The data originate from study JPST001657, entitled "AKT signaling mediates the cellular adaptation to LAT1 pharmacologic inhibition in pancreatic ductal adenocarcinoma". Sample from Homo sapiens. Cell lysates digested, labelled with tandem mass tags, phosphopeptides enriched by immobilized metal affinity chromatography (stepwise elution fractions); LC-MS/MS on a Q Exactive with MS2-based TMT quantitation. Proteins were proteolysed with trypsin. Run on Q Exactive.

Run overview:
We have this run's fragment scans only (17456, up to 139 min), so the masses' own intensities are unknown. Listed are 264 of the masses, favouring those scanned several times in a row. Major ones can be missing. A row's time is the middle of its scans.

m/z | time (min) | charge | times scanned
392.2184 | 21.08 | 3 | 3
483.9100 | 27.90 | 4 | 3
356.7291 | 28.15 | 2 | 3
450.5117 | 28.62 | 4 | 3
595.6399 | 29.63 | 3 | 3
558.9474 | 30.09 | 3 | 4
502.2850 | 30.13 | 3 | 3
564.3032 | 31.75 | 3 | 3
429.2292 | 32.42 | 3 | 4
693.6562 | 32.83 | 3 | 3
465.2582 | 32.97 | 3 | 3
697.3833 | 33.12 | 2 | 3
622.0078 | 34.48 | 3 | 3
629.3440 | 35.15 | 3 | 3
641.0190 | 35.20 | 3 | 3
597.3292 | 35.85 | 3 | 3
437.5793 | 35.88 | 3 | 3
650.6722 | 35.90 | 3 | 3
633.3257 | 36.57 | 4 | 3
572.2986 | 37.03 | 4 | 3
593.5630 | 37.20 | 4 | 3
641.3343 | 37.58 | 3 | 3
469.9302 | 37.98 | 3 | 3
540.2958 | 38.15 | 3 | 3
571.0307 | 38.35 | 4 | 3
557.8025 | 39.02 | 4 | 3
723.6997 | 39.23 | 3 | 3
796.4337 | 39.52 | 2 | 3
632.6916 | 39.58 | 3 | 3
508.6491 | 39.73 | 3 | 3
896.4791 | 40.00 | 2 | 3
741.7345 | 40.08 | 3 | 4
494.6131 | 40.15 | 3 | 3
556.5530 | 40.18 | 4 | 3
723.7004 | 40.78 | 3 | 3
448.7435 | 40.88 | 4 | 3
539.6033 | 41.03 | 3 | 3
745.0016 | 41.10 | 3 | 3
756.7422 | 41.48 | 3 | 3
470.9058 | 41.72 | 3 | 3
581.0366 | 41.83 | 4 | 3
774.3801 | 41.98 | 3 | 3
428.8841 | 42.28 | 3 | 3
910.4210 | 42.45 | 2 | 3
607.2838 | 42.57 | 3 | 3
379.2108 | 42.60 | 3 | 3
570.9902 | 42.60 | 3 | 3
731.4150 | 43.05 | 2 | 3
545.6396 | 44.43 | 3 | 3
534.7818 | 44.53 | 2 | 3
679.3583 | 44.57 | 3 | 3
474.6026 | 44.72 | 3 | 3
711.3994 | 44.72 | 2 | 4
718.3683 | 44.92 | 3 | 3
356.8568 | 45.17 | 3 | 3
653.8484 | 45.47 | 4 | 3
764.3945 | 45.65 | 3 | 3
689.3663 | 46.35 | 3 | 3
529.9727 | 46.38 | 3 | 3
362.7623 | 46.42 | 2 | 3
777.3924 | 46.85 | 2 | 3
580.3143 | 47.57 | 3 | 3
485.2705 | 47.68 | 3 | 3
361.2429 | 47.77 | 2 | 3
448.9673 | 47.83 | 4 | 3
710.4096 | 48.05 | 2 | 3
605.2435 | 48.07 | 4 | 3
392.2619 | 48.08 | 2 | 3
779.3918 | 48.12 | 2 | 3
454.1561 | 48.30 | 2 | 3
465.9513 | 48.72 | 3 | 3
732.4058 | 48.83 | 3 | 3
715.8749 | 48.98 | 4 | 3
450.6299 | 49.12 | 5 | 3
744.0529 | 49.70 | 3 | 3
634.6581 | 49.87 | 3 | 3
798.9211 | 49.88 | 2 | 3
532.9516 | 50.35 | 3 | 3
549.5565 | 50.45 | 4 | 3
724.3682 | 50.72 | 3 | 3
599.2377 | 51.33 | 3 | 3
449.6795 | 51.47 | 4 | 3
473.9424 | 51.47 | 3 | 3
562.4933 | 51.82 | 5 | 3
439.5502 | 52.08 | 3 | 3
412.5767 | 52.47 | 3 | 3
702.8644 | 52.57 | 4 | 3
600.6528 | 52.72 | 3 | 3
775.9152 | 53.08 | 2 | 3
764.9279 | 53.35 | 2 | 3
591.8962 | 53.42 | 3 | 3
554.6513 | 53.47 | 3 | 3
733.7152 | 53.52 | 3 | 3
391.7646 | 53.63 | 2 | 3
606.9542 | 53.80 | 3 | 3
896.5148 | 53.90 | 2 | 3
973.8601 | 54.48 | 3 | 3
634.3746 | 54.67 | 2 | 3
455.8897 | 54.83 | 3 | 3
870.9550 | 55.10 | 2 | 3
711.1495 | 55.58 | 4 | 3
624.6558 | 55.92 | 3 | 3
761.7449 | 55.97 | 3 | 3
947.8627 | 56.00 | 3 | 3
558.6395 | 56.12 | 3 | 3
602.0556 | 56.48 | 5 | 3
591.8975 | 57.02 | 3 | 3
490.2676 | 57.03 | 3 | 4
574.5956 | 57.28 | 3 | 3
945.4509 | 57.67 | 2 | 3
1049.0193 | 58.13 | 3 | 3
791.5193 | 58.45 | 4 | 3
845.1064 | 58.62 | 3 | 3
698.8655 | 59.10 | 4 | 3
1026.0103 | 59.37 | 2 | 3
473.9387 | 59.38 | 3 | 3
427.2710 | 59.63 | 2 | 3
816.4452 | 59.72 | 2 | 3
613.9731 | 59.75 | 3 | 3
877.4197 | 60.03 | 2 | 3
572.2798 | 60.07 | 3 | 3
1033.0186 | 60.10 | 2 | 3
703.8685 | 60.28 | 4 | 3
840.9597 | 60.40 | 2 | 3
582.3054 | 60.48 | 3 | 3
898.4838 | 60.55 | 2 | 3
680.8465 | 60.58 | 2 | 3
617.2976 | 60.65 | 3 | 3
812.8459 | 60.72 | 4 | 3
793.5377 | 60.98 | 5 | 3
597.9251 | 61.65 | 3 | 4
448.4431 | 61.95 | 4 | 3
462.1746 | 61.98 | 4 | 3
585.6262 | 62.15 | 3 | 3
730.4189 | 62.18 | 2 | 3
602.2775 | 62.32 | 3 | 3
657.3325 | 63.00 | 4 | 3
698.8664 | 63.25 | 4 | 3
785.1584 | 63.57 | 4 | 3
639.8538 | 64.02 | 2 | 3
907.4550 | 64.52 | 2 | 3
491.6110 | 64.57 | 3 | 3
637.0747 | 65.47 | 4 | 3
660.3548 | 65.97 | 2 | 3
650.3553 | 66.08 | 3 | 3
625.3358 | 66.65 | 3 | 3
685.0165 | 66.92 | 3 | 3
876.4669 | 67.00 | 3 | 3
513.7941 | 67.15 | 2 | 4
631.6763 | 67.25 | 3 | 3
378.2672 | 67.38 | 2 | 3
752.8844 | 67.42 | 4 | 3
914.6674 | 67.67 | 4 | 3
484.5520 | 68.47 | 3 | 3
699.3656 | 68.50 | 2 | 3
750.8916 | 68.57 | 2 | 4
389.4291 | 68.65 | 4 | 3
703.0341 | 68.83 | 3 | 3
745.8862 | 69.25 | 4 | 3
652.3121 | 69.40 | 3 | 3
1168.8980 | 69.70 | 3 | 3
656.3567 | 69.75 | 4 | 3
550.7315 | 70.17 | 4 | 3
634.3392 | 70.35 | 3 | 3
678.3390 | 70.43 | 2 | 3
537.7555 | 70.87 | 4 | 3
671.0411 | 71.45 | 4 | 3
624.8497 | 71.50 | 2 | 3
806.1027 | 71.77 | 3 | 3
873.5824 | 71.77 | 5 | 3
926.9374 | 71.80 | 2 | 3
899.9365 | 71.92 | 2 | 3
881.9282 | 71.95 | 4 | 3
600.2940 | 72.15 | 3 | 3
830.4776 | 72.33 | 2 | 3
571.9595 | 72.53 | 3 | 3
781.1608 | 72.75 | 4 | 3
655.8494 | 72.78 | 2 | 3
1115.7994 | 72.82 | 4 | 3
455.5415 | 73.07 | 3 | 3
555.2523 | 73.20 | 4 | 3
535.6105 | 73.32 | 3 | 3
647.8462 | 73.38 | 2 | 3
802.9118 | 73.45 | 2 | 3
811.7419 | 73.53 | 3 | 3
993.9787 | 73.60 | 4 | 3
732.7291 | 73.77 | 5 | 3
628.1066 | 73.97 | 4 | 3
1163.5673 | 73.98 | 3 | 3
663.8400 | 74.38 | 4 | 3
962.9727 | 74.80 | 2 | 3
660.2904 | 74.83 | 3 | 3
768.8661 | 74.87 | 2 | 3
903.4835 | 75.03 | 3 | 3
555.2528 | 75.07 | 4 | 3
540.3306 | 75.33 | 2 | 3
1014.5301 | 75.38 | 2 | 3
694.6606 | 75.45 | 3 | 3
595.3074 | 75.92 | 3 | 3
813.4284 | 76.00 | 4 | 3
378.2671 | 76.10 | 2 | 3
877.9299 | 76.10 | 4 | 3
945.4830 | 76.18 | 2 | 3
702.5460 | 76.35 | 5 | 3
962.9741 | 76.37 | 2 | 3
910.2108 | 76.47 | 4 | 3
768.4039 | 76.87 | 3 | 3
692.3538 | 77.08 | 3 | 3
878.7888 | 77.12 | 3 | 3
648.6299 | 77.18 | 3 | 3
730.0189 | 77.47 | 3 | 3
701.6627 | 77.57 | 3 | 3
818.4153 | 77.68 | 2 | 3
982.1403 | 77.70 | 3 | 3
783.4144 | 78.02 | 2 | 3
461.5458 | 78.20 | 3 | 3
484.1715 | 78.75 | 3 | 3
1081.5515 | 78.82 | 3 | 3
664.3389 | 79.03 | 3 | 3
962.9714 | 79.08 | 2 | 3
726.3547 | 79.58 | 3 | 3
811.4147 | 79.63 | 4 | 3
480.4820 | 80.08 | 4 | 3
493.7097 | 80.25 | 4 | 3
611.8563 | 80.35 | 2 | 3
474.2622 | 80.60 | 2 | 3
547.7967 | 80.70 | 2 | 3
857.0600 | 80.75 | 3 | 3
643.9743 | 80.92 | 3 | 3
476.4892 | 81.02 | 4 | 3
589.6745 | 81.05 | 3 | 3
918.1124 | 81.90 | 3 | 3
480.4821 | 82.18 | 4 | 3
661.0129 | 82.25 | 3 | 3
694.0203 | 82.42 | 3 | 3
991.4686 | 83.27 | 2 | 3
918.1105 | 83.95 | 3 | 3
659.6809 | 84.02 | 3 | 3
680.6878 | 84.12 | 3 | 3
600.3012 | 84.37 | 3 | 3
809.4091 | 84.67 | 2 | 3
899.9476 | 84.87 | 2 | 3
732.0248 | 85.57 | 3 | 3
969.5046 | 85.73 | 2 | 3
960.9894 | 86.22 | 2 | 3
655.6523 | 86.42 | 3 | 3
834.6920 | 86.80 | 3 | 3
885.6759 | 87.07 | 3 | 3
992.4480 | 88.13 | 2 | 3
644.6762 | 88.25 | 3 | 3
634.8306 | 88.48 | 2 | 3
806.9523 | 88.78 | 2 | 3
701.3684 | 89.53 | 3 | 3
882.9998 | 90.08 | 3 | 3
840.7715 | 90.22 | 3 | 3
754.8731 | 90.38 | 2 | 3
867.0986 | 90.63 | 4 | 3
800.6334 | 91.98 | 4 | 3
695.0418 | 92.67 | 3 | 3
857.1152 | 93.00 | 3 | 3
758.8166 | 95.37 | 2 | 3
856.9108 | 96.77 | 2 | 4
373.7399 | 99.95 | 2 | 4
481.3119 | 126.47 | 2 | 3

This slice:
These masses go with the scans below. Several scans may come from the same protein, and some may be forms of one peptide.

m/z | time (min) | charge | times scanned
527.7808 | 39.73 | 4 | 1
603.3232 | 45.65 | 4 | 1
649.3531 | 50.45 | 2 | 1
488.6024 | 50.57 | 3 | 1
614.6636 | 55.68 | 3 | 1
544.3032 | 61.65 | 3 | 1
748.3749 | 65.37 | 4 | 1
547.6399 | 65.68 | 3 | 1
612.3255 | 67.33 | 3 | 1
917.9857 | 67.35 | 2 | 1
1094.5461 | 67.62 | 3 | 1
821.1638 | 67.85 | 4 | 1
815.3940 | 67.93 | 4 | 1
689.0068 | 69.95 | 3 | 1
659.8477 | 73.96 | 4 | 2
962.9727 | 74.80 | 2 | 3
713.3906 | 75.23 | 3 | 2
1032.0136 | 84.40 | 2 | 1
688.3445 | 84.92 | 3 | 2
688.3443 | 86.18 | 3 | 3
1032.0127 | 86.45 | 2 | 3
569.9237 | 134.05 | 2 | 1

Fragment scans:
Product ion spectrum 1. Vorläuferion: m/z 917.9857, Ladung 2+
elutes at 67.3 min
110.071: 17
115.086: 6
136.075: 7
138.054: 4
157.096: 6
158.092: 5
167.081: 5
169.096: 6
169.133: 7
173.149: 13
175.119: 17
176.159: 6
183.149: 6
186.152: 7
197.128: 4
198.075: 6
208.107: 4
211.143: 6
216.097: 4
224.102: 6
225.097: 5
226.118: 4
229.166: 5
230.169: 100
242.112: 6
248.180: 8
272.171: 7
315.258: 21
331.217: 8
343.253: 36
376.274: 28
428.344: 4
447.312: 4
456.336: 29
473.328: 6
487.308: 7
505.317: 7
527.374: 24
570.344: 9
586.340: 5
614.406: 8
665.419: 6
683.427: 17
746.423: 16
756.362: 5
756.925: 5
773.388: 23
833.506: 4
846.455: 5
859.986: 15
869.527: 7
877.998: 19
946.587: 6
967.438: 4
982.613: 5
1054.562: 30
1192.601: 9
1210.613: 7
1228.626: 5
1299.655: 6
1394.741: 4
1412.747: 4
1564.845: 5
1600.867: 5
Peptide call: [+229.1629]-LLASS[+79.9663]PALPSSGAQAR (probable)
Protein: G2 and S phase-expressed protein 1 (GTSE1, Q9NYZ3)
Identified fragments: tag ion = 230.169 | b1 = 343.253 | y11 = 1054.562 | b2 = 456.336 | b3 = 527.374 | y8 = 773.388 | a1 = 315.258 | y1 = 175.119 | b5-98 = 683.427 | b4 = 614.406 | y13-98 = 1210.613 | y1-17 = 158.092 | y8-17 = 756.362 | a2 = 428.344 | int SGA = 216.097 | y15-98 = 1394.741

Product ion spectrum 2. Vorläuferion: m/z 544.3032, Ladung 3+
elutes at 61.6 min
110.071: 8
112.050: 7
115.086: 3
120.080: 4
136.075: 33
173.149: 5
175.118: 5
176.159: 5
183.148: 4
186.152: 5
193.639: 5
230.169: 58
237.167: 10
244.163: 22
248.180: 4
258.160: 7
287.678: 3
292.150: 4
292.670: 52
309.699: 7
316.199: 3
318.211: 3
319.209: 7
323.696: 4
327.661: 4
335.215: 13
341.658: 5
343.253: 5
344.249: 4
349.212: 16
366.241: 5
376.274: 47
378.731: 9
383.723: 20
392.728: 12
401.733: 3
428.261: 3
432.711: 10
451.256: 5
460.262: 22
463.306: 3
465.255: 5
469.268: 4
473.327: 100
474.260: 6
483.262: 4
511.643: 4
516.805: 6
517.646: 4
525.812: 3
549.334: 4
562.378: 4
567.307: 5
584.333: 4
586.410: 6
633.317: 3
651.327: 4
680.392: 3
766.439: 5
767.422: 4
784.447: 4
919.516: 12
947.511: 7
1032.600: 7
Peptide call: [+229.1629]-RES[+79.9663]LSYIPK[+229.1629] (confident)
Protein: Pleckstrin homology domain-containing family G member 3 (PLEKHG3, A1L390)
Identified fragments: y2 = 473.327 | tag ion = 230.169 | b3-98^2 = 292.670 | y1 = 376.274 | immonium Y = 136.075 | b4-98^2 = 349.212 | b5-98^2 = 392.728 | y2^2 = 237.167 | b5-18^2 = 432.711 | b6-98 = 947.511 | b2^2 = 258.160 | b6-98^2 = 474.260 | y3 = 586.410 | b3^2 = 341.658 | b1^2 = 193.639 | precursor-98^3 = 511.643 | b5-98 = 784.447 | b3-98 = 584.333

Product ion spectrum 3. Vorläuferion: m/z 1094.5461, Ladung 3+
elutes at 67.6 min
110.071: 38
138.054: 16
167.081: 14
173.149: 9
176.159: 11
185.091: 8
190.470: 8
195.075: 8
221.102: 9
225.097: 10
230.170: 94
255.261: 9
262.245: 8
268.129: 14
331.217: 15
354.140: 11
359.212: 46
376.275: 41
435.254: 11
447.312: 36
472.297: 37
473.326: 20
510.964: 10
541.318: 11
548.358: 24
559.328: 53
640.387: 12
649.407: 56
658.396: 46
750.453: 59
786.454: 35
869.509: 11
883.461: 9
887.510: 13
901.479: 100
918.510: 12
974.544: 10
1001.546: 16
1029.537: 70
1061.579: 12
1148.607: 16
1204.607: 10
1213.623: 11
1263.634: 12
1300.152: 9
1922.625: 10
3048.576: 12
Peptide call: [+229.1629]-ELSVQDQPSLS[+79.9663]PTSLQNSSSHTTTAK[+229.1629] (likely) or [+229.1629]-ELSVQDQPSLSPTS[+79.9663]LQNSSSHTTTAK[+229.1629] (unlikely) or [+229.1629]-ELSVQDQPSLSPT[+79.9663]SLQNSSSHTTTAK[+229.1629] (unlikely)
The doubt is over which residue is modified.
Protein: CCR4-NOT transcription complex subunit 4 (CNOT4, O95628)
Identified fragments, taking the likeliest candidate: b6 = 901.479 | tag ion = 230.170 | b7 = 1029.537 | y5 = 750.453 | y4 = 649.407 | b3 = 559.328 | b4 = 658.396 | b1 = 359.212 | y1 = 376.275 | immonium H = 110.071 | b2 = 472.297 | y2 = 447.312 | b5 = 786.454 | y3 = 548.358 | a7 = 1001.546 | y9 = 1148.607 | a1 = 331.217 | int PS-18 = 167.081 | y6 = 887.510 | y22-98^2 = 1263.634 | y8 = 1061.579 | b4-18 = 640.387 | b9 = 1213.623 | b3-18 = 541.318 | y6-18^2 = 435.254 | y6-18 = 869.509 | int SH = 225.097 | y7 = 974.544 | int PS = 185.091

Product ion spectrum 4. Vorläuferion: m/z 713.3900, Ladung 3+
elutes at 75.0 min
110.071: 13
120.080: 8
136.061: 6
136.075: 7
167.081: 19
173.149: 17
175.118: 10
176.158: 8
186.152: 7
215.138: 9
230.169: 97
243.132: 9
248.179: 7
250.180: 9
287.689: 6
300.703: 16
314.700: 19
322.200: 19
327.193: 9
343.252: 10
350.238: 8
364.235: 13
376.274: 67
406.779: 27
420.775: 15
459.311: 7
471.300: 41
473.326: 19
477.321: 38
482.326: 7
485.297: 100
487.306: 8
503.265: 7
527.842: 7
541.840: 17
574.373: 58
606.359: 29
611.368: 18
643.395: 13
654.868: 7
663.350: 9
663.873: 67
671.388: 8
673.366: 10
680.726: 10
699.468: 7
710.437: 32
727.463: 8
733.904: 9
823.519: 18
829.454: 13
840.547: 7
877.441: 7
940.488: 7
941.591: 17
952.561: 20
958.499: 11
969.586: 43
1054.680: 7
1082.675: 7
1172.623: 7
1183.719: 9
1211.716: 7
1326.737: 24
Peptide call: [+229.1629]-LREVIEIEDAS[+79.9663]PTK[+229.1629] (confident)
Protein: Transcriptional regulator ATRX (ATRX, P46100)
Identified fragments: b6^2 = 485.297 | tag ion = 230.169 | b9^2 = 663.873 | y1 = 376.274 | y3 = 574.373 | b6 = 969.586 | y2 = 477.321 | b4-17 = 710.437 | b8^2 = 606.359 | b9 = 1326.737 | b6-17 = 952.561 | y4-98^2 = 322.200 | b3^2 = 314.700 | b3-17 = 611.368 | b5-17 = 823.519 | b7^2 = 541.840 | a6 = 941.591 | b5^2 = 420.775 | y6-98 = 829.454 | b4^2 = 364.235 | y4-98 = 643.395 | y7-98 = 958.499 | b1 = 343.252 | precursor-98^3 = 680.726 | a8 = 1183.719 | int IE = 243.132 | int IE-28 = 215.138 | b11-98^2 = 733.904 | b2^2 = 250.180 | b4 = 727.463 | y2-18 = 459.311 | b8 = 1211.716 | b7 = 1082.675 | b9-18^2 = 654.868 | b2-17 = 482.326 | a4 = 699.468 | b5 = 840.547 | a7 = 1054.680 | y3^2 = 287.689

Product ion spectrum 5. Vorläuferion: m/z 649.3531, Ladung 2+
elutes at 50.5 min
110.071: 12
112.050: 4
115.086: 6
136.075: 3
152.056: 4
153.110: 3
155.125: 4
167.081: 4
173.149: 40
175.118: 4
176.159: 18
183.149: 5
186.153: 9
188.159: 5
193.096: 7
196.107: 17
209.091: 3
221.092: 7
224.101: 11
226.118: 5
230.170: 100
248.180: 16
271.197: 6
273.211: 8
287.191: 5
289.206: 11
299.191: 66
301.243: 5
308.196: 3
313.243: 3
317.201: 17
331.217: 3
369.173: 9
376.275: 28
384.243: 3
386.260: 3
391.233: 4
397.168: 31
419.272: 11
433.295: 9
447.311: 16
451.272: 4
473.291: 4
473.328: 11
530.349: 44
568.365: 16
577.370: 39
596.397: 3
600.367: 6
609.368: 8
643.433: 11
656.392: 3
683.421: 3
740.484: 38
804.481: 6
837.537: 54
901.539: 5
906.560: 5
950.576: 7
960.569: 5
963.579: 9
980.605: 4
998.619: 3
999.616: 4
Peptide call: [+229.1629]-S[+79.9663]PPLM[+15.9949]AK[+229.1629] (probable)
Protein: DENN domain-containing protein 4C (DENND4C, Q5VZ89)
Identified fragments: tag ion = 230.170 | y6-64 = 837.537 | y3-64 = 530.349 | y5-64 = 740.484 | b1 = 397.168 | y1 = 376.275 | y2 = 447.311 | y4-64 = 643.433 | y6-64^2 = 419.272 | a1 = 369.173 | y5 = 804.481 | precursor-98^2 = 600.367 | y6 = 901.539 | y6^2 = 451.272

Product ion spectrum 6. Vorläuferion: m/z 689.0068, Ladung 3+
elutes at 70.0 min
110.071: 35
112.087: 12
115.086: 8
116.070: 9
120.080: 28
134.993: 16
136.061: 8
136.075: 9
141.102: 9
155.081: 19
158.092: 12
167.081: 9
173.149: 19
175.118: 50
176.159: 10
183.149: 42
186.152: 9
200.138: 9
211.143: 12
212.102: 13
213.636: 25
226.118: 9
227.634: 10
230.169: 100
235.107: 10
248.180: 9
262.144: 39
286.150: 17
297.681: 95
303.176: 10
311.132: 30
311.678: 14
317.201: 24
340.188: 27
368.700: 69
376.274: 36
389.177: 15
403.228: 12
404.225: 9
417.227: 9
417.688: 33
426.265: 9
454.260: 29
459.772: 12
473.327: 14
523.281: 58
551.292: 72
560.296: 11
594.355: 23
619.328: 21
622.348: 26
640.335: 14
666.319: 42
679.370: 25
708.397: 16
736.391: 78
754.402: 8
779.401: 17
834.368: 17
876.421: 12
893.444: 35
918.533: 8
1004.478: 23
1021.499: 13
Peptide call: [+229.1629]-SHS[+79.9663]VGGPLQNIDFTQR (confident)
Protein: DENN domain-containing protein 4C (DENND4C, Q5VZ89)
Identified fragments: tag ion = 230.169 | b6-98 = 736.391 | y4 = 551.292 | b6-98^2 = 368.700 | b3-98 = 523.281 | y1 = 175.118 | int PL-28 = 183.149 | y5 = 666.319 | b3-98^2 = 262.144 | y7 = 893.444 | immonium H = 110.071 | b6^2 = 417.688 | b3^2 = 311.132 | b2 = 454.260 | immonium F = 120.080 | b5-98^2 = 340.188 | b4-98 = 622.348 | b5-98 = 679.370 | b1 = 317.201 | y8-17 = 1004.478 | int GP = 155.081 | y2-17 = 286.150 | b6 = 834.368 | y6 = 779.401 | b5^2 = 389.177 | b4-98^2 = 311.678 | y8 = 1021.499 | int GGP = 212.102 | int PL = 211.143 | immonium R-17 = 112.087 | y7-17 = 876.421 | y1-17 = 158.092 | b2^2 = 227.634 | y2 = 303.176 | b7-98^2 = 417.227 | y3 = 404.225 | a2 = 426.265

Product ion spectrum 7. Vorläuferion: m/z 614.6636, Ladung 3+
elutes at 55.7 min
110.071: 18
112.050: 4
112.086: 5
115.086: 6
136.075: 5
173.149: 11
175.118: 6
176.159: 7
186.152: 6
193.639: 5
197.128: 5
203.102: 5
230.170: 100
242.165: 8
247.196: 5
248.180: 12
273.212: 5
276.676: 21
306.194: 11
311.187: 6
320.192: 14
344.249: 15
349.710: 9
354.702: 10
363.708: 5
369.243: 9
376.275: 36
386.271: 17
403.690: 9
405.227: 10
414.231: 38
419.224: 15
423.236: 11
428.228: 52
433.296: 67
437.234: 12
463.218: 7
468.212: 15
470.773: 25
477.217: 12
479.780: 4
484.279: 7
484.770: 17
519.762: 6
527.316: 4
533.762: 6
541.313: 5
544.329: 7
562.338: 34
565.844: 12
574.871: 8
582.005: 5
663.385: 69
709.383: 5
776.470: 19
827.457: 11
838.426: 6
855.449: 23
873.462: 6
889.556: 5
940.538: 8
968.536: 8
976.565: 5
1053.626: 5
Peptide call: [+229.1629]-RPS[+79.9663]SSEIITEGK[+229.1629] (probable) or [+229.1629]-RPSS[+79.9663]SEIITEGK[+229.1629] (unlikely)
The doubt is over which residue is modified.
Protein: Sentrin-specific protease 7 (SENP7, Q9BQF6)
Identified fragments, taking the likeliest candidate: tag ion = 230.170 | y4 = 663.385 | y2 = 433.296 | b6-98^2 = 428.228 | y1 = 376.275 | y3 = 562.338 | b6-98 = 855.449 | b3-98^2 = 276.676 | y5 = 776.470 | b1 = 386.271 | b7-98^2 = 484.770 | b6-18^2 = 468.212 | b4-98^2 = 320.192 | b6^2 = 477.217 | b5-18^2 = 403.690 | b7-98 = 968.536 | b2^2 = 242.165 | y3-18 = 544.329 | b7^2 = 533.762 | precursor-98^3 = 582.005 | b8-98^2 = 541.313 | b5-98^2 = 363.708 | b1^2 = 193.639 | immonium R-17 = 112.086 | y6 = 889.556

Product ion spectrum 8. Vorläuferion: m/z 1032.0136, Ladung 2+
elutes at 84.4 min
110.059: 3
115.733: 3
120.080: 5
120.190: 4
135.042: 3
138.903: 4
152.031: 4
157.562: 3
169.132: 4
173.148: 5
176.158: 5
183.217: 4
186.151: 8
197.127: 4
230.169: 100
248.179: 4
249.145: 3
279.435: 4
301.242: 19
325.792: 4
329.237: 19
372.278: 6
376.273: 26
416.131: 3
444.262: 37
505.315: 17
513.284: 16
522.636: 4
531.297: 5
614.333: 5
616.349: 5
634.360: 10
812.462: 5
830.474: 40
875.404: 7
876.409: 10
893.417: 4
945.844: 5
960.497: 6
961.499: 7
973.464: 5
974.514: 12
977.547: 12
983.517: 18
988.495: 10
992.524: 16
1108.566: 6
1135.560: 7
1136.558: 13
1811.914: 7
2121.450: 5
Peptide call: [+229.1629]-VDST[+79.9663]TC[+57.0215]LFPVEEK[+229.1629] (possible) or [+229.1629]-VDSTT[+79.9663]C[+57.0215]LFPVEEK[+229.1629] (unlikely) or [+229.1629]-VDS[+79.9663]TTC[+57.0215]LFPVEEK[+229.1629] (unlikely)
The doubt is over which residue is modified.
Protein: Glutamine--fructose-6-phosphate aminotransferase [isomerizing] 1 (GFPT1, Q06210)
Identified fragments, taking the likeliest candidate: tag ion = 230.169 | y5 = 830.474 | b2 = 444.262 | y1 = 376.273 | a1 = 301.242 | b1 = 329.237 | y2 = 505.315 | b3-18 = 513.284 | y6 = 977.547 | b7-98 = 988.495 | y3 = 634.360 | b6-98 = 875.404 | b8-98 = 1135.560 | immonium F = 120.080 | b3 = 531.297 | y3-18 = 616.349 | b4-98 = 614.333 | y5-18 = 812.462 | int PV-28 = 169.132 | int PV = 197.127

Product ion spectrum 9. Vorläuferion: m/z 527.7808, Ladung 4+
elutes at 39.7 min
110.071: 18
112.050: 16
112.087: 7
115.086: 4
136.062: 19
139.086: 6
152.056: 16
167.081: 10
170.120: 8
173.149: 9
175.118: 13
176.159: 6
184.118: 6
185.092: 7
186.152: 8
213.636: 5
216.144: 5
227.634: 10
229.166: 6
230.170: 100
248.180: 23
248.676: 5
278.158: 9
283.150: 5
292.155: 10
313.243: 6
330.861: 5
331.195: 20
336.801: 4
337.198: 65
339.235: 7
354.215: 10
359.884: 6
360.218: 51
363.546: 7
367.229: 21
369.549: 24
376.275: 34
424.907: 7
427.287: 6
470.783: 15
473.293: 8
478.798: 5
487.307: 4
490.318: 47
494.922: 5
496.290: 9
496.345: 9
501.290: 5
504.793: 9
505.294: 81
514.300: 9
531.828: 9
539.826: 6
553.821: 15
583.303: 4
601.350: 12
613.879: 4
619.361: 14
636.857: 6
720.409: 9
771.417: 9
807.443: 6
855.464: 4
Peptide call: [+229.1629]-HSEK[+229.1629]S[+79.9663]PPSTENK[+229.1629] (confident)
Protein: UPF0547 protein C16orf87 (C16orf87, Q6PH81)
Identified fragments: tag ion = 230.170 | b5-98^2 = 505.294 | y2 = 490.318 | y1 = 376.275 | b1 = 367.229 | immonium H = 110.071 | b6-98^2 = 553.821 | b4^2 = 470.783 | y3 = 619.361 | y3-18 = 601.350 | b2^2 = 227.634 | b3^2 = 292.155 | y4 = 720.409 | y2-17 = 473.293 | a1 = 339.235 | b1^2 = 184.118 | y5 = 807.443 | b3-18^2 = 283.150 | b3 = 583.303

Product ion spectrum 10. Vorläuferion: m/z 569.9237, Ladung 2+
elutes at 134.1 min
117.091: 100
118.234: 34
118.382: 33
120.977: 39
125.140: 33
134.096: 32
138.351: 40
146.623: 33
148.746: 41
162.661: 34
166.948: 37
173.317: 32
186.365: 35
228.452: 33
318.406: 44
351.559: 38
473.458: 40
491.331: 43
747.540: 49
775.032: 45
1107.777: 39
Peptide call: no reliable match

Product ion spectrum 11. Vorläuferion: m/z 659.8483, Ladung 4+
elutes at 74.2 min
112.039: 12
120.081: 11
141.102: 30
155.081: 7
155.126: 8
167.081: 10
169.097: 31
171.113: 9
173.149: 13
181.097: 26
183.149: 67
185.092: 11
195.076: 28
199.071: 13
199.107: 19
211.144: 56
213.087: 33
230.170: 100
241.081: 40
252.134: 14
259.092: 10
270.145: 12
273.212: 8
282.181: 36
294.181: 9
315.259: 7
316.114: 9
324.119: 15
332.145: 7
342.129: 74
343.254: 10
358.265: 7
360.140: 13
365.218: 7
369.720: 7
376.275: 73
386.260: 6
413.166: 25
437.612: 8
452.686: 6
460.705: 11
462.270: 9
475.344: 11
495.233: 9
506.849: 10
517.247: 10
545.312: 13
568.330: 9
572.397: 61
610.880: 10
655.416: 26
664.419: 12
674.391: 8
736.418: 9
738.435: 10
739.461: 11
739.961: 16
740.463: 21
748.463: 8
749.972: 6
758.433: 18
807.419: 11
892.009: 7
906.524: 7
Peptide call: unidentified

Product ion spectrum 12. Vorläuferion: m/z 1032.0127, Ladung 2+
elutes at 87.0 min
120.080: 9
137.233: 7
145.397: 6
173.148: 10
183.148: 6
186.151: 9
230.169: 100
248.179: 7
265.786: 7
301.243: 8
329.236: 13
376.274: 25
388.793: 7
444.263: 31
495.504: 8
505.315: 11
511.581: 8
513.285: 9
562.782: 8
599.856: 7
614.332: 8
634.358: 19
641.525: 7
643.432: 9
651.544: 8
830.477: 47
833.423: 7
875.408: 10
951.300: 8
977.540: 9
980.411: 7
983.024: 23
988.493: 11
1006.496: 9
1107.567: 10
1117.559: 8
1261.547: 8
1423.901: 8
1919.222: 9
Peptide call: [+229.1629]-VDS[+79.9663]TTC[+57.0215]LFPVEEK[+229.1629] (likely) or [+229.1629]-VDST[+79.9663]TC[+57.0215]LFPVEEK[+229.1629] (unlikely) or [+229.1629]-VDSTT[+79.9663]C[+57.0215]LFPVEEK[+229.1629] (unlikely)
The doubt is over which residue is modified.
Protein: Glutamine--fructose-6-phosphate aminotransferase [isomerizing] 1 (GFPT1, Q06210)
Identified fragments, taking the likeliest candidate: tag ion = 230.169 | y5 = 830.477 | b2 = 444.263 | y1 = 376.274 | precursor-98^2 = 983.024 | y3 = 634.358 | b1 = 329.236 | y2 = 505.315 | b7-98 = 988.493 | b6-98 = 875.408 | immonium F = 120.080 | y6 = 977.540 | b3-98 = 513.285 | b4-98 = 614.332 | a1 = 301.243

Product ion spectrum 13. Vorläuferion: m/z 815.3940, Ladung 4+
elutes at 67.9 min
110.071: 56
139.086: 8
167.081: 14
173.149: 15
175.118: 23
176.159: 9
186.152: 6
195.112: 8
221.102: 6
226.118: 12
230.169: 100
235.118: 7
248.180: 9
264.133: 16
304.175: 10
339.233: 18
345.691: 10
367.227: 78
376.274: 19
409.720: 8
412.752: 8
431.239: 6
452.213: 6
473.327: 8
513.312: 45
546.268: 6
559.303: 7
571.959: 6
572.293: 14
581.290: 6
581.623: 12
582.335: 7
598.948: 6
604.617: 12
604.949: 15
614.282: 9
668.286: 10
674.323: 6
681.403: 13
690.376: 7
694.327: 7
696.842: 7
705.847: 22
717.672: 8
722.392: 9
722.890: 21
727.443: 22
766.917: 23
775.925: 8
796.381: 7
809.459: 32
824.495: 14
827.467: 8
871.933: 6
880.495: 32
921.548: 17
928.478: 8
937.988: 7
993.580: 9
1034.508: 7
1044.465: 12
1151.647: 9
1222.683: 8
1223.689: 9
Peptide call: [+229.1629]-HPPEQTNGVHT[+79.9663]PPHVASALAGAVS[+79.9663]PGALR at M+1 (likely) or [+229.1629]-HPPEQT[+79.9663]NGVHTPPHVASALAGAVS[+79.9663]PGALR at M+1 (unlikely)
The doubt is over which residue is modified.
Protein: F-box only protein 42 (FBXO42, Q6P3S6), if the peptide is right
Identified fragments, taking the likeliest candidate: tag ion = 230.169 | b1 = 367.227 | immonium H = 110.071 | y5 = 513.312 | y10-98 = 880.495 | y9-98 = 809.459 | y1 = 175.118 | a1 = 339.233 | y7-98 = 681.403 | int PGA = 226.118 | b4^2 = 345.691 | y14-98+i = 1223.689 | y13-98 = 1151.647 | y11-98 = 993.580 | b5^2 = 409.720 | y14-98 = 1222.683 | b4 = 690.376 | y6-98 = 582.335 | int PPEQ = 452.213 | int PPHV = 431.239

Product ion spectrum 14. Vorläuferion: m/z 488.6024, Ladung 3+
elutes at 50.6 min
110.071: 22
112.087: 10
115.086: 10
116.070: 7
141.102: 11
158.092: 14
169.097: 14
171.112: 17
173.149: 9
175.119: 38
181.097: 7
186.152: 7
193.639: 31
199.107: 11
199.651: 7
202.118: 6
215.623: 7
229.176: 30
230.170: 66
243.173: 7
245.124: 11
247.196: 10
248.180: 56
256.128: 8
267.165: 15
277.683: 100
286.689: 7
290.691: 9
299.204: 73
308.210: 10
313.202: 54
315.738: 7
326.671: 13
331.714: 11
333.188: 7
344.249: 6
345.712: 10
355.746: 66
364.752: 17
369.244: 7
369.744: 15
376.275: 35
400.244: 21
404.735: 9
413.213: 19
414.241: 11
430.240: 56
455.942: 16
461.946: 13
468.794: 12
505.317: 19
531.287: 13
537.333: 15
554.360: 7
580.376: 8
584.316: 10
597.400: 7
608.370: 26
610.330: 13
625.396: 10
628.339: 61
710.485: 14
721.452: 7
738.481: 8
Peptide call: [+229.1629]-RVS[+79.9663]ALPTPASR (confident)
Protein: G2 and S phase-expressed protein 1 (GTSE1, Q9NYZ3)
Identified fragments: b3-98^2 = 277.683 | tag ion = 230.170 | y6 = 628.339 | y4 = 430.240 | b4-98^2 = 313.202 | y1 = 175.119 | b1^2 = 193.639 | y4-17 = 413.213 | int PT-28 = 171.112 | precursor-98^3 = 455.942 | b5-98^2 = 369.744 | int PA = 169.097 | y1-17 = 158.092 | y6-18 = 610.330 | b3^2 = 326.671 | y5 = 531.287 | b7-98^2 = 468.794 | y2-17 = 245.124 | int PA-28 = 141.102 | int PT = 199.107 | immonium R-17 = 112.087 | b4-98 = 625.396 | b5-98 = 738.481 | int PAS = 256.128 | y4^2 = 215.623 | b3-98 = 554.360 | y3 = 333.188 | int PT-18 = 181.097 | b2^2 = 243.173

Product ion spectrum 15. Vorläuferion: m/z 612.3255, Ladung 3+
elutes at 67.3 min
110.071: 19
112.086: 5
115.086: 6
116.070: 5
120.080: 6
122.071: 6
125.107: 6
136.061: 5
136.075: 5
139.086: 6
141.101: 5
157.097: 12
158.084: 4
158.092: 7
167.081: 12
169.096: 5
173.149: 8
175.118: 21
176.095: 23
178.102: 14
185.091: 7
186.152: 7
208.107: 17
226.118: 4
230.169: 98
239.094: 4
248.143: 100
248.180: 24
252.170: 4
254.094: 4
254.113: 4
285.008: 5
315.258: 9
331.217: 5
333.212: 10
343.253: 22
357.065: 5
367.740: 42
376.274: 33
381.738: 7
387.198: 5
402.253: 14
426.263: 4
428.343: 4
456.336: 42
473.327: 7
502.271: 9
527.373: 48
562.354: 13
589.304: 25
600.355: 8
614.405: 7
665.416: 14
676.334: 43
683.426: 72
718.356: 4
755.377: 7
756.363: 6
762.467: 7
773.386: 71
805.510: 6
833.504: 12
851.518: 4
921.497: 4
Same neutral mass as scan 1, in a different charge state and at about the same time. Recurring here: scan 1's b1, b2, b3, b4, y1 and y8.
Peptide call: [+229.1629]-LLASS[+79.9663]PALPSSGAQAR (confident)
Protein: G2 and S phase-expressed protein 1 (GTSE1, Q9NYZ3)
Identified fragments: tag ion = 230.169 | b5-98 = 683.426 | y8 = 773.386 | b3 = 527.373 | y7 = 676.334 | b2 = 456.336 | y6 = 589.304 | b1 = 343.253 | y1 = 175.118 | y5 = 502.271 | a1 = 315.258 | b4 = 614.405 | y1-17 = 158.092 | y8-18 = 755.377 | y8-17 = 756.363 | y8^2 = 387.198 | immonium R-17 = 112.086 | b7-98 = 851.518 | a2 = 428.343

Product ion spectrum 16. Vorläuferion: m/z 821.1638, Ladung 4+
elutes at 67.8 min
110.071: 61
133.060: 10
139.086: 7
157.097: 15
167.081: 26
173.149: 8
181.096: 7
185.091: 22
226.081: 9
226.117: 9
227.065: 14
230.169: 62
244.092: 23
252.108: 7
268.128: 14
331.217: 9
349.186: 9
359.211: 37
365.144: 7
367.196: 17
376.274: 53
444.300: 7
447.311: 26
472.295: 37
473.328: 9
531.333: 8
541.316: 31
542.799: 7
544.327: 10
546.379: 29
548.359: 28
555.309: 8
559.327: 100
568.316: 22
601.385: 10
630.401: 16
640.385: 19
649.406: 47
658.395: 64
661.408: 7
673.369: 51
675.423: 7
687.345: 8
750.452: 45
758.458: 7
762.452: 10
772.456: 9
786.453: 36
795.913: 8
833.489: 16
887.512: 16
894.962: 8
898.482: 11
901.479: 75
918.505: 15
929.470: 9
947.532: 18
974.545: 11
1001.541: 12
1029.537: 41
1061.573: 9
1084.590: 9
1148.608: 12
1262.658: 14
Peptide call: [+229.1629]-ELSVQDQPSLS[+79.9663]PTSLQNSSSHTTTAK[+229.1629] (probable) or [+229.1629]-ELSVQDQPS[+79.9663]LSPTSLQNSSSHTTTAK[+229.1629] (unlikely)
The doubt is over which residue is modified.
Protein: CCR4-NOT transcription complex subunit 4 (CNOT4, O95628)
Identified fragments, taking the likeliest candidate: b3 = 559.327 | b6 = 901.479 | b4 = 658.395 | tag ion = 230.169 | immonium H = 110.071 | y1 = 376.274 | y4 = 649.406 | y5 = 750.452 | b7 = 1029.537 | b1 = 359.211 | b2 = 472.295 | b5 = 786.453 | b3-18 = 541.316 | y3 = 548.359 | y2 = 447.311 | int PS-18 = 167.081 | int QD = 244.092 | int PS = 185.091 | b4-18 = 640.385 | a4 = 630.401 | y6 = 887.512 | int PS-28 = 157.097 | y10 = 1262.658 | y9 = 1148.608 | a7 = 1001.541 | y7 = 974.545 | y16-98^2 = 929.470 | a1 = 331.217 | y8 = 1061.573 | int QP = 226.117 | y13^2 = 795.913 | y11-17^2 = 687.345 | a3 = 531.333 | y15^2 = 894.962 | a2 = 444.300 | a5 = 758.458

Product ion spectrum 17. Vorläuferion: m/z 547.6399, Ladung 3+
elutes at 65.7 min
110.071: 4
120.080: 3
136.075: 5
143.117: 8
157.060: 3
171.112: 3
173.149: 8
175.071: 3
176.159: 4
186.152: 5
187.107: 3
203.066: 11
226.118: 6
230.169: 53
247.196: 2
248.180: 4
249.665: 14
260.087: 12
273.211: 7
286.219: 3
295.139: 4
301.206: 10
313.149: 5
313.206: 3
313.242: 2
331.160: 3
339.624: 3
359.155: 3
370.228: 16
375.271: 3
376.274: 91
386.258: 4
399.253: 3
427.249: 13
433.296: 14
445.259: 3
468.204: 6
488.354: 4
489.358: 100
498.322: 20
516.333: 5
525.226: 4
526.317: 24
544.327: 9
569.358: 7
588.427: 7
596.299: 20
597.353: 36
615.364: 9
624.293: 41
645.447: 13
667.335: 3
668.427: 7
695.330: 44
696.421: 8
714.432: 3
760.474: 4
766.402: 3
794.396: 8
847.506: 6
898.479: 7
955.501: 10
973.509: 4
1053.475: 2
Peptide call: [+229.1629]-AS[+79.9663]GVAVSDGVIK[+229.1629] (confident)
Protein: Cofilin-1 (CFL1, P23528)
Identified fragments: y2 = 489.358 | y1 = 376.274 | tag ion = 230.169 | b5 = 695.330 | b4 = 624.293 | b5-98 = 597.353 | b4-98 = 526.317 | a4 = 596.299 | b2-98 = 370.228 | b3-98 = 427.249 | y4 = 645.447 | int SDG = 260.087 | int SD = 203.066 | b1 = 301.206 | b9-98 = 955.501 | b6-98 = 696.421 | b6 = 794.396 | int VA-28 = 143.117 | a1 = 273.211 | b8-98 = 898.479 | y3 = 588.427 | y6 = 847.506 | b2 = 468.204 | y5 = 760.474 | b3 = 525.226 | a6 = 766.402 | a5 = 667.335 | int VSDG = 359.155 | int SD-28 = 175.071 | int VA = 171.112 | int VS = 187.107 | b9 = 1053.475

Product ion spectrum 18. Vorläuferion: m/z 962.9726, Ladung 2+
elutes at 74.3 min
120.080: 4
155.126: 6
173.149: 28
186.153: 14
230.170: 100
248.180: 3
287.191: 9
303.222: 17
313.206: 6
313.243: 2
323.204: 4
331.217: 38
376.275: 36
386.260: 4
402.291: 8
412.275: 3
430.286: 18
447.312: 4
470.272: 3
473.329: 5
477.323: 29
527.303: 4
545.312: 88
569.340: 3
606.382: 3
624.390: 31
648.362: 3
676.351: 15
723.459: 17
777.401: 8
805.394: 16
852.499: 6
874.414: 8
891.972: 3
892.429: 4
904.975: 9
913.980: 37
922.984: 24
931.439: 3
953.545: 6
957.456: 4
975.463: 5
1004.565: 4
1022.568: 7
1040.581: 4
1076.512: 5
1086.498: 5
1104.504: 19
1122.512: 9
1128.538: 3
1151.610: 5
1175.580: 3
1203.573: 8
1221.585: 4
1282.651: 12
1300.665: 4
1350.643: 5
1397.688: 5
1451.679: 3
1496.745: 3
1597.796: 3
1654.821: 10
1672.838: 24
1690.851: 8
Peptide call: [+229.1629]-TVDMES[+79.9663]TEVFTK[+229.1629] (likely) or [+229.1629]-TVDMEST[+79.9663]EVFTK[+229.1629] (unlikely)
The doubt is over which residue is modified.
Protein: Alpha-S2-casein (CSN1S2, P02663, Bos taurus), a common contaminant
Identified fragments, taking the likeliest candidate: tag ion = 230.170 | b3 = 545.312 | b1 = 331.217 | precursor-98^2 = 913.980 | y1 = 376.275 | y3 = 624.390 | y2 = 477.323 | b8-98 = 1104.504 | b2 = 430.286 | a1 = 303.222 | y4 = 723.459 | b5 = 805.394 | b4 = 676.351 | y9-98 = 1282.651 | a2 = 402.291 | b6-98 = 874.414 | b9-98 = 1203.573 | a5 = 777.401 | y7-98 = 1022.568 | y6 = 953.545 | y5 = 852.499 | y8-98 = 1151.610 | b7-98 = 975.463 | y10-98 = 1397.688 | b10-98 = 1350.643 | immonium F = 120.080 | b3-18 = 527.303 | y3-18 = 606.382 | b11-98 = 1451.679 | b2-18 = 412.275 | y11-98 = 1496.745 | a4 = 648.362

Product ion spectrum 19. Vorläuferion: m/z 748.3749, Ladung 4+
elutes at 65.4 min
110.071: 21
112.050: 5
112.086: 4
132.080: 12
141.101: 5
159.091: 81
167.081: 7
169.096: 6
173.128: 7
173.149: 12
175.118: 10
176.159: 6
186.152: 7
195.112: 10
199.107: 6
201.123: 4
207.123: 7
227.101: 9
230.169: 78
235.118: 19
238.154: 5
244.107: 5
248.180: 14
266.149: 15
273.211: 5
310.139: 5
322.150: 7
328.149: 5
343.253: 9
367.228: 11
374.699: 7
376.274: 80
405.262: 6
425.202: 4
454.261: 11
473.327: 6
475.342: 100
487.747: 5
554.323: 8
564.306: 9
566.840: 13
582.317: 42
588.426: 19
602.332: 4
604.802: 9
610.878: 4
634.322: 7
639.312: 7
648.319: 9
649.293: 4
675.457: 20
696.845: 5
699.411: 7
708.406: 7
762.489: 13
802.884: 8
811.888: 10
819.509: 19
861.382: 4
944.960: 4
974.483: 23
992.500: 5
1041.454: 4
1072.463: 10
Peptide call: [+229.1629]-HSQPS[+79.9663]PEPHSPTEPPAWGSSIVK[+229.1629] (confident)
Protein: DENN domain-containing protein 4C (DENND4C, Q5VZ89)
Identified fragments: y2 = 475.342 | immonium W = 159.091 | y1 = 376.274 | tag ion = 230.169 | b3 = 582.317 | b7-98 = 974.483 | immonium H = 110.071 | y4 = 675.457 | y6 = 819.509 | y3 = 588.426 | int PH = 235.118 | int PPA = 266.149 | y5 = 762.489 | b2 = 454.261 | b1 = 367.228 | int PP = 195.112 | b7 = 1072.463 | b13-98^2 = 811.888 | b3-18 = 564.306 | b9-98^2 = 604.802 | b10-98^2 = 648.319 | int PE = 227.101 | a3 = 554.323 | int PHS = 322.150 | int PH-28 = 207.123 | int SI-28 = 173.128 | b5-98^2 = 374.699 | int PT = 199.107 | int PA = 169.096 | b7-98^2 = 487.747 | int PA-28 = 141.101 | int WG = 244.107 | int PTE = 328.149 | int PTE-18 = 310.139 | b11-98^2 = 696.845 | int PTEP = 425.202 | int PHSPTE = 649.293 | int SI = 201.123

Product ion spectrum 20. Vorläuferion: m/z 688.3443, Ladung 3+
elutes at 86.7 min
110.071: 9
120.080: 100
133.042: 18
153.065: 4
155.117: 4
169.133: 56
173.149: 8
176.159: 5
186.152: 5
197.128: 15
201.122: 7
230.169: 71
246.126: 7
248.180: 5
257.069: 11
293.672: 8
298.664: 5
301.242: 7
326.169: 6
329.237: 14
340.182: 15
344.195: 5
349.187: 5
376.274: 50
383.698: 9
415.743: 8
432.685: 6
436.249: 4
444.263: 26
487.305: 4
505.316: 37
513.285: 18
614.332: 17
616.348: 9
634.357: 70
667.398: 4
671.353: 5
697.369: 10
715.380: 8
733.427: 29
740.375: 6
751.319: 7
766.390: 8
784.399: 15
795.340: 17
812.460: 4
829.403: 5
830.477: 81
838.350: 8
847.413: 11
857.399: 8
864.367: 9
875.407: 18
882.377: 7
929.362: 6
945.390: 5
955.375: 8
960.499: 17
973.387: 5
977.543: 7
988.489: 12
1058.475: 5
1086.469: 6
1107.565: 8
Peptide call: [+229.1629]-VDS[+79.9663]TTC[+57.0215]LFPVEEK[+229.1629] (probable) or [+229.1629]-VDST[+79.9663]TC[+57.0215]LFPVEEK[+229.1629] (unlikely)
The doubt is over which residue is modified.
Protein: Glutamine--fructose-6-phosphate aminotransferase [isomerizing] 1 (GFPT1, Q06210)
Identified fragments, taking the likeliest candidate: immonium F = 120.080 | y5 = 830.477 | tag ion = 230.169 | y3 = 634.357 | int PV-28 = 169.133 | y1 = 376.274 | y2 = 505.316 | y4 = 733.427 | b2 = 444.263 | immonium C(cam) = 133.042 | b3-98 = 513.285 | b6-98 = 875.407 | b4-98 = 614.332 | b5-18 = 795.340 | int PV = 197.128 | b1 = 329.237 | b7-98 = 988.489 | y3-18 = 616.348 | b6-18 = 955.375 | y5^2 = 415.743 | b5-98 = 715.380 | a1 = 301.242 | y6 = 977.543 | b7 = 1086.469 | int PVE = 326.169 | int FPV = 344.195 | b6 = 973.387 | a6 = 945.390 | a7 = 1058.475 | y2-18 = 487.305

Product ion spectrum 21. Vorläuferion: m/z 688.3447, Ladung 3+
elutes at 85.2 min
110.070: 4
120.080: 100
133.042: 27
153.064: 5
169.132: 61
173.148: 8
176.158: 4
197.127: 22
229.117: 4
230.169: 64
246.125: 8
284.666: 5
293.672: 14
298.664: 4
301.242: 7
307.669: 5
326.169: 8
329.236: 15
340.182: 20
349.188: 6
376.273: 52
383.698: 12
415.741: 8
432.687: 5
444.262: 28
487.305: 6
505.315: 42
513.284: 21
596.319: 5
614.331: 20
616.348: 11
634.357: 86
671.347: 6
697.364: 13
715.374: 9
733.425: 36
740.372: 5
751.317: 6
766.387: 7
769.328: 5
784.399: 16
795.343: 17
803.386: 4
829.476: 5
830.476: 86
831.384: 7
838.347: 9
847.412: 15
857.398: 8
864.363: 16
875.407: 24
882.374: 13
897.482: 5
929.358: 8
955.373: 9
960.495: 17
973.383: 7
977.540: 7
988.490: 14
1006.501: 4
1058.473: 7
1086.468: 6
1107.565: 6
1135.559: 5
The same precursor as scan 20, but 2 min earlier. Shared peaks include scan 20's b7, y1, y2, y3, y4, y5, y5^2 and y6.
Peptide call: [+229.1629]-VDS[+79.9663]TTC[+57.0215]LFPVEEK[+229.1629] (probable)
Protein: Glutamine--fructose-6-phosphate aminotransferase [isomerizing] 1 (GFPT1, Q06210)
Identified fragments: immonium F = 120.080 | y3 = 634.357 | y5 = 830.476 | tag ion = 230.169 | int PV-28 = 169.132 | y1 = 376.273 | y2 = 505.315 | y4 = 733.425 | b2 = 444.262 | immonium C(cam) = 133.042 | b6-98 = 875.407 | int PV = 197.127 | b3-98 = 513.284 | b4-98 = 614.331 | b5-18 = 795.343 | b1 = 329.236 | b7-98 = 988.490 | y3-18 = 616.348 | b6-18 = 955.373 | b5-98 = 715.374 | int PVE = 326.169 | y5^2 = 415.741 | a1 = 301.242 | b6 = 973.383 | a7 = 1058.473 | y6 = 977.540 | b7 = 1086.468 | y2-18 = 487.305 | b8-98 = 1135.559 | int VE = 229.117

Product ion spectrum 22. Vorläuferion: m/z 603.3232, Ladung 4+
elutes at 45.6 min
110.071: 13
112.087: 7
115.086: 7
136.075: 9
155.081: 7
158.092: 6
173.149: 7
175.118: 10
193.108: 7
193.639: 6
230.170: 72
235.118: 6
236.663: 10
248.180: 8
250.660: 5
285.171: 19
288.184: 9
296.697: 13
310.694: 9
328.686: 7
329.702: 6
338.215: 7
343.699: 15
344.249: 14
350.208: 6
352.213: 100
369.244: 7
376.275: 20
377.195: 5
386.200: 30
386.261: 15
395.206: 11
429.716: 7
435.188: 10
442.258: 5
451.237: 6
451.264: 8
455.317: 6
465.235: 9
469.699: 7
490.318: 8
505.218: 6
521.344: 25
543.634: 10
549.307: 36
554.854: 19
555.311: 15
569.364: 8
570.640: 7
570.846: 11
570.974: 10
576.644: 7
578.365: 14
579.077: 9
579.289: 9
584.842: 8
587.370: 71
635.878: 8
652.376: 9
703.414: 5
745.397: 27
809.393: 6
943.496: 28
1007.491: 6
Peptide call: [+229.1629]-RNS[+79.9663]SDSAIDNPK[+229.1629]PNK[+229.1629] (probable) or [+229.1629]-RNSS[+79.9663]DSAIDNPK[+229.1629]PNK[+229.1629] (unlikely)
The doubt is over which residue is modified.
Protein: Transcriptional regulator ATRX (ATRX, P46100)
Identified fragments, taking the likeliest candidate: tag ion = 230.170 | y3 = 587.370 | b5-98^2 = 386.200 | y5^2 = 521.344 | y1 = 376.275 | b3-98^2 = 285.171 | y6^2 = 578.365 | b5^2 = 435.188 | b9-98^2 = 579.289 | b7-98^2 = 465.235 | y7^2 = 635.878 | y2 = 490.318 | y3-18 = 569.364 | b6-18^2 = 469.699 | b4-98^2 = 328.686 | immonium R-17 = 112.087 | b6-98^2 = 429.716 | b1^2 = 193.639 | b7-18^2 = 505.218 | b2^2 = 250.660

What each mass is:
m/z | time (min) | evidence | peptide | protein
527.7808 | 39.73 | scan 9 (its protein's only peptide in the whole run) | [+229.1629]-HSEK[+229.1629]S[+79.9663]PPSTENK[+229.1629] | C16orf87 (rests on one peptide)
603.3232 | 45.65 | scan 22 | [+229.1629]-RNS[+79.9663]SDSAIDNPK[+229.1629]PNK[+229.1629] (site uncertain) | ATRX
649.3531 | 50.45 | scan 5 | [+229.1629]-S[+79.9663]PPLM[+15.9949]AK[+229.1629] | DENND4C
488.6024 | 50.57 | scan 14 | [+229.1629]-RVS[+79.9663]ALPTPASR | GTSE1
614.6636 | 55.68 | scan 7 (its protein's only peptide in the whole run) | [+229.1629]-RPS[+79.9663]SSEIITEGK[+229.1629] (site uncertain) | SENP7 (rests on one peptide)
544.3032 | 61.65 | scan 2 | [+229.1629]-RES[+79.9663]LSYIPK[+229.1629] | PLEKHG3
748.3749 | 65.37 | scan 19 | [+229.1629]-HSQPS[+79.9663]PEPHSPTEPPAWGSSIVK[+229.1629] | DENND4C
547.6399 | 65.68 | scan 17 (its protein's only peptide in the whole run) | [+229.1629]-AS[+79.9663]GVAVSDGVIK[+229.1629] | CFL1 (rests on one peptide)
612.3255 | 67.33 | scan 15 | [+229.1629]-LLASS[+79.9663]PALPSSGAQAR | GTSE1
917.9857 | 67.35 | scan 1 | [+229.1629]-LLASS[+79.9663]PALPSSGAQAR | GTSE1
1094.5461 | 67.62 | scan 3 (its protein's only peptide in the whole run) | [+229.1629]-ELSVQDQPSLS[+79.9663]PTSLQNSSSHTTTAK[+229.1629] (site uncertain) | CNOT4 (rests on one peptide)
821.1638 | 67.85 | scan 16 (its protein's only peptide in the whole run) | [+229.1629]-ELSVQDQPSLS[+79.9663]PTSLQNSSSHTTTAK[+229.1629] (site uncertain) | CNOT4 (rests on one peptide)
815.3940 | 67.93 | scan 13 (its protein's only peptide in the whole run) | [+229.1629]-HPPEQTNGVHT[+79.9663]PPHVASALAGAVS[+79.9663]PGALR at M+1 (uncertain) | FBXO42, if the peptide is right (rests on one peptide)
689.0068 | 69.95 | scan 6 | [+229.1629]-SHS[+79.9663]VGGPLQNIDFTQR | DENND4C
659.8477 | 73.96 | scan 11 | no label | -
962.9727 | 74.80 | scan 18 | [+229.1629]-TVDMES[+79.9663]TEVFTK[+229.1629] (site uncertain) | CSN1S2 of Bos taurus, a contaminant
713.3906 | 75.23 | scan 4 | [+229.1629]-LREVIEIEDAS[+79.9663]PTK[+229.1629] | ATRX
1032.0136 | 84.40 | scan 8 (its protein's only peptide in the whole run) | [+229.1629]-VDST[+79.9663]TC[+57.0215]LFPVEEK[+229.1629] (site uncertain) | GFPT1 (rests on one peptide)
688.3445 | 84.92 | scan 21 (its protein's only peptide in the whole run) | [+229.1629]-VDS[+79.9663]TTC[+57.0215]LFPVEEK[+229.1629] | GFPT1 (rests on one peptide)
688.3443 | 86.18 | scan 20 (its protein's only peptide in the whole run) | [+229.1629]-VDS[+79.9663]TTC[+57.0215]LFPVEEK[+229.1629] (site uncertain) | GFPT1 (rests on one peptide)
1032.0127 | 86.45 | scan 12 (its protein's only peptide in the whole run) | [+229.1629]-VDS[+79.9663]TTC[+57.0215]LFPVEEK[+229.1629] (site uncertain) | GFPT1 (rests on one peptide)
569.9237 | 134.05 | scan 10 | no label | -

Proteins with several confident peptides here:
- Scans 1, 14 and 15: 2 peptides of G2 and S phase-expressed protein 1 (GTSE1, Q9NYZ3). These scans cover residues 183-198 and 526-536 of its 739 residues.
- Scans 4 and 22: 2 peptides of Transcriptional regulator ATRX (ATRX, P46100). These scans cover residues 701-715 and 1517-1530 of its 2492 residues.
- Scans 5, 6 and 19: 3 peptides of DENN domain-containing protein 4C (DENND4C, Q5VZ89). These scans cover residues 741-747, 964-986 and 1638-1653 of its 1909 residues.